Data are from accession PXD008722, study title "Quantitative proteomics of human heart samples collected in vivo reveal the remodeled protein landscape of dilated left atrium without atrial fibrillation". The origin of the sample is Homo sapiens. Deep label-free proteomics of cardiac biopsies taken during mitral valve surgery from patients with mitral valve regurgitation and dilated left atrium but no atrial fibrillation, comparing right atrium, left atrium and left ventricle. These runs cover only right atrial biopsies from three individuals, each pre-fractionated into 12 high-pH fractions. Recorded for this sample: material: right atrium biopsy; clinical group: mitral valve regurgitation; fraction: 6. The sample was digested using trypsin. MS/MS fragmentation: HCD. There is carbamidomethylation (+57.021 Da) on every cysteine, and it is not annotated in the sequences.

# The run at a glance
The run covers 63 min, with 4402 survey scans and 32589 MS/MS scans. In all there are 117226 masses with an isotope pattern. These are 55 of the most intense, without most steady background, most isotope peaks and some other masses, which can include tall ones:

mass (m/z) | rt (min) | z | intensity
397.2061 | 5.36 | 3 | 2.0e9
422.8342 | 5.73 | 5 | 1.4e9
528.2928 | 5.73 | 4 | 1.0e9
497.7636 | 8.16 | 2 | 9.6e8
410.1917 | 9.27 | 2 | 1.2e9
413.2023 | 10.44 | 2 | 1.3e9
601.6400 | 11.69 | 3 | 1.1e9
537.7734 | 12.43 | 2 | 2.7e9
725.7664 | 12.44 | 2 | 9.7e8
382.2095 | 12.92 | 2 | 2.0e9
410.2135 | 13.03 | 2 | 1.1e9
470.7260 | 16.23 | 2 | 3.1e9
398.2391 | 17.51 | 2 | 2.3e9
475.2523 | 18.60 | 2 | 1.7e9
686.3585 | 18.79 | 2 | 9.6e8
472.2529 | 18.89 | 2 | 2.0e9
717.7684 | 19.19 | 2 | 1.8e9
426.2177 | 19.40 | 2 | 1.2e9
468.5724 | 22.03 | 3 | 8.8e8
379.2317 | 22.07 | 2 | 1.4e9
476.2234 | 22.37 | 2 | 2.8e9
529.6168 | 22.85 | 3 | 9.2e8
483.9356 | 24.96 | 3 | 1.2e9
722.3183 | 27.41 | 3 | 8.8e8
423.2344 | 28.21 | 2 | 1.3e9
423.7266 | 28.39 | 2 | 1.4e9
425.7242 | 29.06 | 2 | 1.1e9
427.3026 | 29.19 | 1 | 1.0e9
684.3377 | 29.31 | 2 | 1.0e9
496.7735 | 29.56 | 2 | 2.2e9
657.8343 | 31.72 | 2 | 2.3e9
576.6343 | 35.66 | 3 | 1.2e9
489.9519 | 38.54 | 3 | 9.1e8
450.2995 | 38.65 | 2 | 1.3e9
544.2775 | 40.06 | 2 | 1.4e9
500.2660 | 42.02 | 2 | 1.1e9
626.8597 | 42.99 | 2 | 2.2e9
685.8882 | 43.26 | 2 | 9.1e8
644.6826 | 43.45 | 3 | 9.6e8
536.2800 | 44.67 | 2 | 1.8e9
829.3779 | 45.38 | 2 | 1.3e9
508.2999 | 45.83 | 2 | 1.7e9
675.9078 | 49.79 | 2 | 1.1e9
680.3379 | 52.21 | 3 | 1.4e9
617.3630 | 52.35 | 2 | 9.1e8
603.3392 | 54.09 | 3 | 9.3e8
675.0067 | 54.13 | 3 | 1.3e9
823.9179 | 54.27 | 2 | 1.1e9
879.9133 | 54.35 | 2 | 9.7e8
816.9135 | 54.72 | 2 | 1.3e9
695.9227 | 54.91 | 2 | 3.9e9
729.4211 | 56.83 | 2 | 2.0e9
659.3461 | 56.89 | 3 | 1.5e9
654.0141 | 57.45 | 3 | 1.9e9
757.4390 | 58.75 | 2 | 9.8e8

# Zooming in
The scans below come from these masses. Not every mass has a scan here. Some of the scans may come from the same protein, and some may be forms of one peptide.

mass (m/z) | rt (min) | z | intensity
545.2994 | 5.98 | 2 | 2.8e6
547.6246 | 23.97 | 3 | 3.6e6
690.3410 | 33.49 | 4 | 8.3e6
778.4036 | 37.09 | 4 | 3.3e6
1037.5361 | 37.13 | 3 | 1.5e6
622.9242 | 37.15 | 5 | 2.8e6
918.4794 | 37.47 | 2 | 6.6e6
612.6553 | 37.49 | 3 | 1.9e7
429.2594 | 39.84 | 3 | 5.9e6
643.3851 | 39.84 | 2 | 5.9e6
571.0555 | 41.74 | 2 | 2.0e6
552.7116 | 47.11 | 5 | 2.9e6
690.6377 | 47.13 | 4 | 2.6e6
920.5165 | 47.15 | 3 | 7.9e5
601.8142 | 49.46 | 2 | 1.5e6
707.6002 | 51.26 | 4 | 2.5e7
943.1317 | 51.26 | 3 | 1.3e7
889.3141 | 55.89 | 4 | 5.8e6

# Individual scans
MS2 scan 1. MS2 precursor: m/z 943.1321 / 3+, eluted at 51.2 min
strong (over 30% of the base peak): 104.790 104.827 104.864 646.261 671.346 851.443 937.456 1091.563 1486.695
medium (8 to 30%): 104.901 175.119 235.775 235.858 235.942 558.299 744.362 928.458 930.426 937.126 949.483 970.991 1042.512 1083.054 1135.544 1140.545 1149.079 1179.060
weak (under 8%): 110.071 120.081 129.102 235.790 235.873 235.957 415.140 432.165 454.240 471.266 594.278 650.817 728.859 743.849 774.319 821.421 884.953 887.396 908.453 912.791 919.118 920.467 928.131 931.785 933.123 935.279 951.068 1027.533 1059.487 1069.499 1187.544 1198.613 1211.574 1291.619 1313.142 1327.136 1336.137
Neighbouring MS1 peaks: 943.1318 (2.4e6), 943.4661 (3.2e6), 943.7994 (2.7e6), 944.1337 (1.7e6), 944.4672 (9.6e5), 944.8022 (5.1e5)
Best hit: CDRVDQLTAQLADLAARGEGESPQAR, 99%
Identified fragments:
| m/z | ion |
|---|---|
| 175.119 | y1 |
| 471.266 | y4 |
| 558.299 | y5 |
| 744.362 | y7 |
| 930.426 | y9 |
| 671.346 | y13++ |
| 728.859 | y14++ |
| 884.953 | y17++ |
| 920.467 | y18++ |
| 970.991 | y19++ |
| 1027.533 | y20++ |
| 1091.563 | y21++ |
| 1149.079 | y22++ |
| 1198.613 | y23++ |
| 851.443 | y24+++ |
| 432.165 | b3 |
| 646.261 | b5 |
| 774.319 | b6 |
| 887.396 | b7 |
| 1059.487 | b9 |
| 1187.544 | b10 |
| 594.278 | b10++ |
| 650.817 | b11++ |
| 1486.695 | b13 |
| 743.849 | b13++ |
| 949.483 | b17++ |
| 1042.512 | b19++ |
| 1135.544 | b21++ |
| 1179.060 | b22++ |
| 1291.619 | b24++ |
| 1327.136 | b25++ |
| 454.240 | y4-NH3 |
| 1069.499 | y10-NH3 |
| 1140.545 | y11-NH3 |
| 1211.574 | y12-NH3 |
| 1083.054 | y21-NH3++ |
| 415.140 | b3-NH3 |
| 937.126 | precursor-H2O+++ |
| 937.456 | precursor-NH3+++ |

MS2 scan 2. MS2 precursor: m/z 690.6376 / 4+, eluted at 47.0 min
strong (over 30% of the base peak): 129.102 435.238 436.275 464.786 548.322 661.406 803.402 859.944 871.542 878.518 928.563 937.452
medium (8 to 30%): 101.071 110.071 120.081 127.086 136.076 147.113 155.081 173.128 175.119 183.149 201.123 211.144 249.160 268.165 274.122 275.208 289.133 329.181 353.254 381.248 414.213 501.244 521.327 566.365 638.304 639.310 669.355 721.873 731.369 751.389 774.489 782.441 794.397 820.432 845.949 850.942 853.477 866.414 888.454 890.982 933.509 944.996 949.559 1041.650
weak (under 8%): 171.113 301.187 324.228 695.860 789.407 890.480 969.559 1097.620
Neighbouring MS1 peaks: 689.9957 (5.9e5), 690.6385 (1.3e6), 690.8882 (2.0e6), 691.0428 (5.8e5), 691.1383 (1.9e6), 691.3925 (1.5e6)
Best hit: IYHSHIDAPKDIASGLIGPLIICKK, 99%
Identified fragments:
| m/z | ion |
|---|---|
| 147.113 | y1 |
| 275.208 | y2 |
| 435.238 | y3 |
| 548.322 | y4 |
| 661.406 | y5 |
| 774.489 | y6 |
| 871.542 | y7 |
| 436.275 | y7++ |
| 928.563 | y8 |
| 464.786 | y8++ |
| 1041.650 | y9 |
| 521.327 | y9++ |
| 414.213 | b3 |
| 501.244 | b4 |
| 638.304 | b5 |
| 751.389 | b6 |
| 866.414 | b7 |
| 937.452 | b8 |
| 695.860 | b12++ |
| 803.402 | b15++ |
| 859.944 | b16++ |
| 944.996 | b18++ |
| 129.102 | y1-H2O |
| 794.397 | b15-H2O++ |
| 850.942 | b16-H2O++ |
| 249.160 | a2 |
| 127.086 | int(GP-CO) |
| 155.081 | int(GP) |
| 171.113 | int(GL) |
| 183.149 | int(PL-CO) |
| 211.144 | int(PL) |
| 268.165 | int(IGP) |
| 274.122 | int(IC) |
| 289.133 | int(CK) |
| 324.228 | int(PLI) |
| 329.181 | int(IASG) |
| 381.248 | int(LIGP) |
| 110.071 | Imm-H |
| 136.076 | Imm-Y |

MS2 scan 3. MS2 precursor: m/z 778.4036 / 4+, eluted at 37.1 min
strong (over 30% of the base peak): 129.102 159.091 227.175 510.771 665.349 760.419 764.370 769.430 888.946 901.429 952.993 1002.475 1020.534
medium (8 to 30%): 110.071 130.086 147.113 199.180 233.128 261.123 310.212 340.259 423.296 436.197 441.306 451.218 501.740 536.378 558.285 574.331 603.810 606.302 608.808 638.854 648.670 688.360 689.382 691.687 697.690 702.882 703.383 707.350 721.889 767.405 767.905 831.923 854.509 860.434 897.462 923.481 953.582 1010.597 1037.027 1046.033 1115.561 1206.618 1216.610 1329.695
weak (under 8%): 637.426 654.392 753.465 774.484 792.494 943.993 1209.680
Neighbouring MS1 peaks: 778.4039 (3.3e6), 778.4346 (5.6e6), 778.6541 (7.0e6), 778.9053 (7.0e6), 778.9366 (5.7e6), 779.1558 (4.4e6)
Best hit: VLRGVEVTVGHEQEEGGKWPYAGTAEAIK, 99%
Identified fragments:
| m/z | ion |
|---|---|
| 147.113 | y1 |
| 689.382 | y7 |
| 760.419 | y8 |
| 923.481 | y9 |
| 1020.534 | y10 |
| 510.771 | y10++ |
| 1206.618 | y11 |
| 603.810 | y11++ |
| 654.392 | b6 |
| 753.465 | b7 |
| 854.509 | b8 |
| 953.582 | b9 |
| 1010.597 | b10 |
| 574.331 | b11++ |
| 638.854 | b12++ |
| 702.882 | b13++ |
| 767.405 | b14++ |
| 831.923 | b15++ |
| 860.434 | b16++ |
| 888.946 | b17++ |
| 952.993 | b18++ |
| 1046.033 | b19++ |
| 697.690 | b19+++ |
| 129.102 | y1-H2O |
| 130.086 | y1-NH3 |
| 943.993 | b18-H2O++ |
| 1037.027 | b19-H2O++ |
| 233.128 | int(PY-CO) |
| 261.123 | int(PY) |
| 110.071 | Imm-H |
| 159.091 | Imm-W |
| 703.383 | b13++ isotope |
| 767.905 | b14++ isotope |
Looks chimeric with: LILTLTHGTAVCTR/2 at m/z 778.44, with b2 227.175, b3 340.259, y3 436.197, b4 441.306, y5 606.302, y6 707.350, y7 764.370, b7 792.494, y8 901.429, y9 1002.475, y10 1115.561, y11 1216.610, y12 1329.695

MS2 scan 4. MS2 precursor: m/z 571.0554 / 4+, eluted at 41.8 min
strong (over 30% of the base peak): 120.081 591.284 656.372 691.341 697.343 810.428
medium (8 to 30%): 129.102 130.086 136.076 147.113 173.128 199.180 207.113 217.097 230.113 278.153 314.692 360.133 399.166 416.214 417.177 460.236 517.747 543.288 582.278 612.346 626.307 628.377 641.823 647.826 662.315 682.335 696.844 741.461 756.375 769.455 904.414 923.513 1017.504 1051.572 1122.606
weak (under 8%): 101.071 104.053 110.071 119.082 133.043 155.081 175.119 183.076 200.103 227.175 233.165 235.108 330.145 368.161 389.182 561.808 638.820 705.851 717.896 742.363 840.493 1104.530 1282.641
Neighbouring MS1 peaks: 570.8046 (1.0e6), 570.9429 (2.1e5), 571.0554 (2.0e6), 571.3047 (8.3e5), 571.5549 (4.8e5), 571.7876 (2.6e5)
Best hit: AVRDTLITQCAQILACYRK selected as M+1, 99%
Identified fragments:
| m/z | ion |
|---|---|
| 147.113 | y1 |
| 626.307 | y4 |
| 697.343 | y5 |
| 810.428 | y6 |
| 923.513 | y7 |
| 1051.572 | y8 |
| 1122.606 | y9 |
| 561.808 | y9++ |
| 1282.641 | y10 |
| 641.823 | y10++ |
| 705.851 | y11++ |
| 756.375 | y12++ |
| 543.288 | b5 |
| 656.372 | b6 |
| 769.455 | b7 |
| 129.102 | y1-H2O |
| 130.086 | y1-NH3 |
| 628.377 | a6 |
| 741.461 | a7 |
| 360.133 | int(QCA) |
| 101.071 | Imm-Q |
| 133.043 | Imm-C(cam) |
| 136.076 | Imm-Y |

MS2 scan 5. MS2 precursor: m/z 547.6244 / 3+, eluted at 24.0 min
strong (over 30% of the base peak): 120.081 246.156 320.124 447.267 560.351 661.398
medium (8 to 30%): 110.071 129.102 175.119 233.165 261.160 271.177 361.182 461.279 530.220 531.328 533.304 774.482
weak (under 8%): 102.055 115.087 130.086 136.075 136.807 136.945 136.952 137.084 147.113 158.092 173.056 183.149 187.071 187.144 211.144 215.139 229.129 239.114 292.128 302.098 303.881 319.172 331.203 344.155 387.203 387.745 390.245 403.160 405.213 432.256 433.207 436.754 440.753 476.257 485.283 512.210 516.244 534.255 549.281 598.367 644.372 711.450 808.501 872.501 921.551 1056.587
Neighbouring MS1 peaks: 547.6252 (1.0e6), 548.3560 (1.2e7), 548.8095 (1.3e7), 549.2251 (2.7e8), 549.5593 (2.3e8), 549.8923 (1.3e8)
Best hit: HTW(diox)KPSPLIVM(ox)QR, 30%; another sequence or form, 70%
Identified fragments:
| m/z | ion |
|---|---|
| 175.119 | y1 |
| 549.281 | y4 |
| 872.501 | y7 |
| 436.754 | y7++ |
| 1056.587 | y9 |
| 239.114 | b2 |
| 158.092 | y1-NH3 |
| 485.283 | y4-CH4SO |
| 598.367 | y5-CH4SO |
| 711.450 | y6-CH4SO |
| 808.501 | y7-CH4SO |
| 110.071 | Imm-H |

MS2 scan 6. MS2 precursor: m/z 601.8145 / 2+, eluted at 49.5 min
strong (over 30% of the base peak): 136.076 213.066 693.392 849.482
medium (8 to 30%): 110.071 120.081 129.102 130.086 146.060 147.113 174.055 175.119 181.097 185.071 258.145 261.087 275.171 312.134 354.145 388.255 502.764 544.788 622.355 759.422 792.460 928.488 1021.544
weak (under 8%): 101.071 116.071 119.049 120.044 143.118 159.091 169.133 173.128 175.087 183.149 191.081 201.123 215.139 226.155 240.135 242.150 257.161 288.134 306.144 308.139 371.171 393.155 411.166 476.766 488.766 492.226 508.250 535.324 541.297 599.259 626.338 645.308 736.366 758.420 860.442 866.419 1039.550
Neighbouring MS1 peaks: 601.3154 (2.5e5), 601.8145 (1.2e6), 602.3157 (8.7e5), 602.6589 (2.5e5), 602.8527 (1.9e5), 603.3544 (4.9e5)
Best hit: YW(kyn)GVASFLQK, 90%
Identified fragments:
| m/z | ion |
|---|---|
| 147.113 | y1 |
| 275.171 | y2 |
| 388.255 | y3 |
| 535.324 | y4 |
| 622.355 | y5 |
| 693.392 | y6 |
| 792.460 | y7 |
| 849.482 | y8 |
| 1039.550 | y9 |
| 354.145 | b2 |
| 411.166 | b3 |
| 129.102 | y1-H2O |
| 130.086 | y1-NH3 |
| 257.161 | y2-H2O |
| 258.145 | y2-NH3 |
| 1021.544 | y9-H2O |
| 393.155 | b3-H2O |
| 492.226 | b4-H2O |
| 242.150 | int(LQ) |
| 288.134 | int(ASF-H2O) |
| 306.144 | int(ASF) |
| 101.071 | Imm-Q |
| 120.081 | Imm-F |
| 136.076 | Imm-Y |
| 159.091 | Imm-W |

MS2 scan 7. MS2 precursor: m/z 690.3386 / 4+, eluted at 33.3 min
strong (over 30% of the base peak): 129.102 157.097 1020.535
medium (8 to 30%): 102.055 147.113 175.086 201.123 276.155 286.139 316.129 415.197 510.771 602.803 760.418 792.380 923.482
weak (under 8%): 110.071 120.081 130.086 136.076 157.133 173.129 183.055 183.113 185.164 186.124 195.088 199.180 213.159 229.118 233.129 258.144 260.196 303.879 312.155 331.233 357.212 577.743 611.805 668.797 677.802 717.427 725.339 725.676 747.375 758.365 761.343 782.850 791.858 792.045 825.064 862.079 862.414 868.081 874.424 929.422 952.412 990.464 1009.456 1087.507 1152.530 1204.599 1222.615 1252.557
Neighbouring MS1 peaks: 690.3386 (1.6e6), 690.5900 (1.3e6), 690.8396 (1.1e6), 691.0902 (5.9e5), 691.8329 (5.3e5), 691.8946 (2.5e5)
Compared with scan 3, this peptide measures about 352.26 Da lighter. Recurring here: scan 3's y1, y8, y9, y10 and y10++.
Best hit: GVEVTVGHEQEEGGKW(ox)PYAGTAEAIK, 90%
Identified fragments:
| m/z | ion |
|---|---|
| 147.113 | y1 |
| 260.196 | y2 |
| 331.233 | y3 |
| 760.418 | y8 |
| 923.482 | y9 |
| 1020.535 | y10 |
| 510.771 | y10++ |
| 1222.615 | y11 |
| 611.805 | y11++ |
| 990.464 | y18++ |
| 1087.507 | y20++ |
| 725.339 | y20+++ |
| 758.365 | y21+++ |
| 792.045 | y22+++ |
| 825.064 | y23+++ |
| 868.081 | y24+++ |
| 157.097 | b2 |
| 286.139 | b3 |
| 130.086 | y1-NH3 |
| 1204.599 | y11-H2O |
| 602.803 | y11-H2O++ |
| 129.102 | a2 |
| 258.144 | a3 |
| 173.129 | int(VT-CO) |
| 183.113 | int(VT-H2O) |
| 186.124 | int(GK) |
| 195.088 | int(GH) |
| 201.123 | int(VT) |
| 229.118 | int(VE) |
| 357.212 | int(VTVG) |
| 102.055 | Imm-E |
| 110.071 | Imm-H |
| 136.076 | Imm-Y |
| 725.676 | y20+++ isotope |
| 792.380 | y22+++ isotope |

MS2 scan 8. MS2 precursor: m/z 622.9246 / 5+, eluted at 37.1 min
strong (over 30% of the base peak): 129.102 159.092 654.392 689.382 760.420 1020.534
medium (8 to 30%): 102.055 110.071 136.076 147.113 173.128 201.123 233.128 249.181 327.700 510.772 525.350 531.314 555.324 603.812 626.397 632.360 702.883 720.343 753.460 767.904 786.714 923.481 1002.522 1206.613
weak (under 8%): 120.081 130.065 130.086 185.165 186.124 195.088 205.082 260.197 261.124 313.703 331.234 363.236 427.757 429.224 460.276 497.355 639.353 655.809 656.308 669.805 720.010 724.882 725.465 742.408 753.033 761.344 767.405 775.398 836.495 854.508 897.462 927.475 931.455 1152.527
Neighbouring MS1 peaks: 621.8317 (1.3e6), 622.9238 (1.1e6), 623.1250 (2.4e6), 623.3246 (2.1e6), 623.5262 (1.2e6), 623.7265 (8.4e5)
The same neutral mass as scan 3, at another charge and at about the same time. Shared peaks include scan 3's y1, y7, y8, y9, y10, y10++, y11 and y11++.
Best hit: VLRGVEVTVGHEQEEGGKWPYAGTAEAIK, 99%
Identified fragments:
| m/z | ion |
|---|---|
| 147.113 | y1 |
| 260.197 | y2 |
| 331.234 | y3 |
| 460.276 | y4 |
| 531.314 | y5 |
| 632.360 | y6 |
| 689.382 | y7 |
| 760.420 | y8 |
| 923.481 | y9 |
| 1020.534 | y10 |
| 510.772 | y10++ |
| 1206.613 | y11 |
| 603.812 | y11++ |
| 724.882 | y14++ |
| 720.010 | y20+++ |
| 753.033 | y21+++ |
| 786.714 | y22+++ |
| 525.350 | b5 |
| 654.392 | b6 |
| 327.700 | b6++ |
| 753.460 | b7 |
| 854.508 | b8 |
| 427.757 | b8++ |
| 702.883 | b13++ |
| 767.405 | b14++ |
| 129.102 | y1-H2O |
| 130.086 | y1-NH3 |
| 742.408 | y8-H2O |
| 1002.522 | y10-H2O |
| 836.495 | b8-H2O |
| 185.165 | a2 |
| 497.355 | a5 |
| 626.397 | a6 |
| 725.465 | a7 |
| 173.128 | int(VT-CO) |
| 186.124 | int(GK) |
| 195.088 | int(GH) |
| 201.123 | int(VT) |
| 233.128 | int(PY-CO) |
| 261.124 | int(PY) |
| 429.224 | int(GGKW) |
| 102.055 | Imm-E |
| 110.071 | Imm-H |
| 136.076 | Imm-Y |
| 159.092 | Imm-W |
| 720.343 | y20+++ isotope |
| 767.904 | b14++ isotope |

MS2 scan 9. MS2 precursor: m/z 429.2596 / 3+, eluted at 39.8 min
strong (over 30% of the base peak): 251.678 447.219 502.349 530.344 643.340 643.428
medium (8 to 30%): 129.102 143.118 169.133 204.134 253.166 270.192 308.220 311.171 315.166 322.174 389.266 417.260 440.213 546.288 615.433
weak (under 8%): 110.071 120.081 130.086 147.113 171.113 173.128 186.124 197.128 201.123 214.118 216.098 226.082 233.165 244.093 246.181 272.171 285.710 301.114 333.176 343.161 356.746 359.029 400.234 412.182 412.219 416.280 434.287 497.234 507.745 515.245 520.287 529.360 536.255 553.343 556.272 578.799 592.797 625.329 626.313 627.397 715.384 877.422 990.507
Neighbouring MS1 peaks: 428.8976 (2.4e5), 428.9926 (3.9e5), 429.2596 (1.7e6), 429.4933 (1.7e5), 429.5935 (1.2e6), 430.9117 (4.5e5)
Best hit: LRFILPVNEGK, 99%
Identified fragments:
| m/z | ion |
|---|---|
| 147.113 | y1 |
| 204.134 | y2 |
| 333.176 | y3 |
| 447.219 | y4 |
| 546.288 | y5 |
| 643.340 | y6 |
| 322.174 | y6++ |
| 270.192 | b2 |
| 417.260 | b3 |
| 530.344 | b4 |
| 643.428 | b5 |
| 129.102 | y1-H2O |
| 130.086 | y1-NH3 |
| 186.124 | y2-H2O |
| 315.166 | y3-H2O |
| 625.329 | y6-H2O |
| 626.313 | y6-NH3 |
| 253.166 | b2-NH3 |
| 400.234 | b3-NH3 |
| 389.266 | a3 |
| 502.349 | a4 |
| 615.433 | a5 |
| 169.133 | int(PV-CO) |
| 197.128 | int(PV) |
| 214.118 | int(VN) |
| 216.098 | int(NE-CO) |
| 226.082 | int(NE-H2O) |
| 244.093 | int(NE) |
| 301.114 | int(NEG) |
| 311.171 | int(PVN) |
| 343.161 | int(VNE) |
| 440.213 | int(PVNE) |
| 497.234 | int(PVNEG) |
| 120.081 | Imm-F |

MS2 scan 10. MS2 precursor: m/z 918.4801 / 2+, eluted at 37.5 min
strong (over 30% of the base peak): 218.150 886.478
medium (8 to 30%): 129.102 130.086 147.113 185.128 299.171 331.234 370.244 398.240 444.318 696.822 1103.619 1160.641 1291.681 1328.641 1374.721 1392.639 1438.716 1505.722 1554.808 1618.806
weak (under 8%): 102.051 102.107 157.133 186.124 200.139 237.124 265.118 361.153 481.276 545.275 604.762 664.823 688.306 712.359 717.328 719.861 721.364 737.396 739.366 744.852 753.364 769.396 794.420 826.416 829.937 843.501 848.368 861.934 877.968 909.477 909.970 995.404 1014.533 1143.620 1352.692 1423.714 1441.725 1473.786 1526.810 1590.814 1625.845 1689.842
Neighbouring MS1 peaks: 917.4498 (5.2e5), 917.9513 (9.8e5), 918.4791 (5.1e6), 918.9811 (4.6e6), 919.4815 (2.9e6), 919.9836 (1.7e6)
Best hit: LANVM(ox)MGPYRQDLLAK, 99%
Identified fragments:
| m/z | ion |
|---|---|
| 147.113 | y1 |
| 218.150 | y2 |
| 331.234 | y3 |
| 444.318 | y4 |
| 843.501 | y7 |
| 1103.619 | y9 |
| 1160.641 | y10 |
| 1291.681 | y11 |
| 1438.716 | y12 |
| 719.861 | y12++ |
| 769.396 | y13++ |
| 826.416 | y14++ |
| 861.934 | y15++ |
| 185.128 | b2 |
| 299.171 | b3 |
| 398.240 | b4 |
| 545.275 | b5 |
| 1392.639 | b12 |
| 696.822 | b12++ |
| 1505.722 | b13 |
| 753.364 | b13++ |
| 1618.806 | b14 |
| 1689.842 | b15 |
| 129.102 | y1-H2O |
| 130.086 | y1-NH3 |
| 200.139 | y2-H2O |
| 1143.620 | y10-NH3 |
| 1374.721 | y12-CH4SO |
| 1473.786 | y13-CH4SO |
| 737.396 | y13-CH4SO++ |
| 794.420 | y14-CH4SO++ |
| 829.937 | y15-CH4SO++ |
| 481.276 | b5-CH4SO |
| 1328.641 | b12-CH4SO |
| 688.306 | b12-NH3++ |
| 1441.725 | b13-CH4SO |
| 744.852 | b13-NH3++ |
| 1554.808 | b14-CH4SO |
| 1625.845 | b15-CH4SO |
| 157.133 | a2 |
| 370.244 | a4 |
| 1590.814 | a14 |
| 886.478 | precursor-CH4SO++ |
| 909.477 | precursor-H2O++ |
| 909.970 | precursor-NH3++ |
| 361.153 | int(NVM(ox)) |

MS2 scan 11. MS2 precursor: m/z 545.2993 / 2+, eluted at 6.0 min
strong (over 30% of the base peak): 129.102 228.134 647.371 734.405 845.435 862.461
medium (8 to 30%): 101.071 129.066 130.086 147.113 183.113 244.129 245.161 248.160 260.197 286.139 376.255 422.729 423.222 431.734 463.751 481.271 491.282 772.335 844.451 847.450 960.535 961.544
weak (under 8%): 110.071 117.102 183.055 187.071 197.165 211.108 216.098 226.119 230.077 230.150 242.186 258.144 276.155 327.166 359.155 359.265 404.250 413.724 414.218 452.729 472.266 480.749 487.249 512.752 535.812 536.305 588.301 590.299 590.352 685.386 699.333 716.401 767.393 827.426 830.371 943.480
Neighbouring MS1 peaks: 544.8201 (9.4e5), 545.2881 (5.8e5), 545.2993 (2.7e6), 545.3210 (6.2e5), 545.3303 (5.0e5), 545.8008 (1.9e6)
Best hit: GAVQSGVDKTK, 99%
Identified fragments:
| m/z | ion |
|---|---|
| 147.113 | y1 |
| 248.160 | y2 |
| 376.255 | y3 |
| 491.282 | y4 |
| 590.352 | y5 |
| 647.371 | y6 |
| 734.405 | y7 |
| 862.461 | y8 |
| 431.734 | y8++ |
| 481.271 | y9++ |
| 129.066 | b2 |
| 228.134 | b3 |
| 943.480 | b10 |
| 129.102 | y1-H2O |
| 130.086 | y1-NH3 |
| 230.150 | y2-H2O |
| 844.451 | y8-H2O |
| 845.435 | y8-NH3 |
| 422.729 | y8-H2O++ |
| 423.222 | y8-NH3++ |
| 472.266 | y9-H2O++ |
| 101.071 | a2 |
| 216.098 | int(QS) |
| 244.129 | int(DK) |
| 359.155 | int(SGVD) |
Looks chimeric with: KLINTDKEK/2 at m/z 544.82, with b2 242.186, y2 276.155, y3 404.250, b6 685.386, y7 847.450, y8 960.535

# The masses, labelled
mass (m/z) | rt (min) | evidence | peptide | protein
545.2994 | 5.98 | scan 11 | GAVQSGVDKTK | PLIN3
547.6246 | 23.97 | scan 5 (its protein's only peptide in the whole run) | HTW(diox)KPSPLIVM(ox)QR (only a guess) | MTFR1L, if the peptide is right (rests on one peptide)
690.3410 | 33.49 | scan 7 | GVEVTVGHEQEEGGKW(ox)PYAGTAEAIK | GATD3
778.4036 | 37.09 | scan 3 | VLRGVEVTVGHEQEEGGKWPYAGTAEAIK | GATD3
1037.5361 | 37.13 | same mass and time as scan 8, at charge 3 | VLRGVEVTVGHEQEEGGKWPYAGTAEAIK | GATD3
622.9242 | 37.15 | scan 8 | VLRGVEVTVGHEQEEGGKWPYAGTAEAIK | GATD3
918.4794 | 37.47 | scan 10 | LANVM(ox)MGPYRQDLLAK | VCL
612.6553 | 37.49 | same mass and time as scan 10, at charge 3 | LANVM(ox)MGPYRQDLLAK | VCL
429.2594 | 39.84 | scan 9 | LRFILPVNEGK | SBDS
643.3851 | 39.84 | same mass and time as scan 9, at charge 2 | LRFILPVNEGK | SBDS
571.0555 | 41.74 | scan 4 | AVRDTLITQCAQILACYRK selected as M+1 | SEC24C
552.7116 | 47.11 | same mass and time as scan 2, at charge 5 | IYHSHIDAPKDIASGLIGPLIICKK | CP
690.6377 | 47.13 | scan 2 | IYHSHIDAPKDIASGLIGPLIICKK | CP
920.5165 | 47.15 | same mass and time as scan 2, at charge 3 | IYHSHIDAPKDIASGLIGPLIICKK | CP
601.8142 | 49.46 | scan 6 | YW(kyn)GVASFLQK | RBP4
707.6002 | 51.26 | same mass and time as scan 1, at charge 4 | CDRVDQLTAQLADLAARGEGESPQAR | VCL
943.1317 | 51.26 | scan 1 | CDRVDQLTAQLADLAARGEGESPQAR | VCL
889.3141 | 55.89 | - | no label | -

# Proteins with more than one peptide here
- Scans 1 and 10: 2 peptides of Vinculin (VCL, P18206). These scans cover residues 529-570 of its 1134 residues.
- Scans 3, 7 and 8: 2 peptides of Glutamine amidotransferase-like class 1 domain-containing protein 3, mitochondrial (GATD3, P0DPI2). These scans cover residues 186-214 of its 268 residues.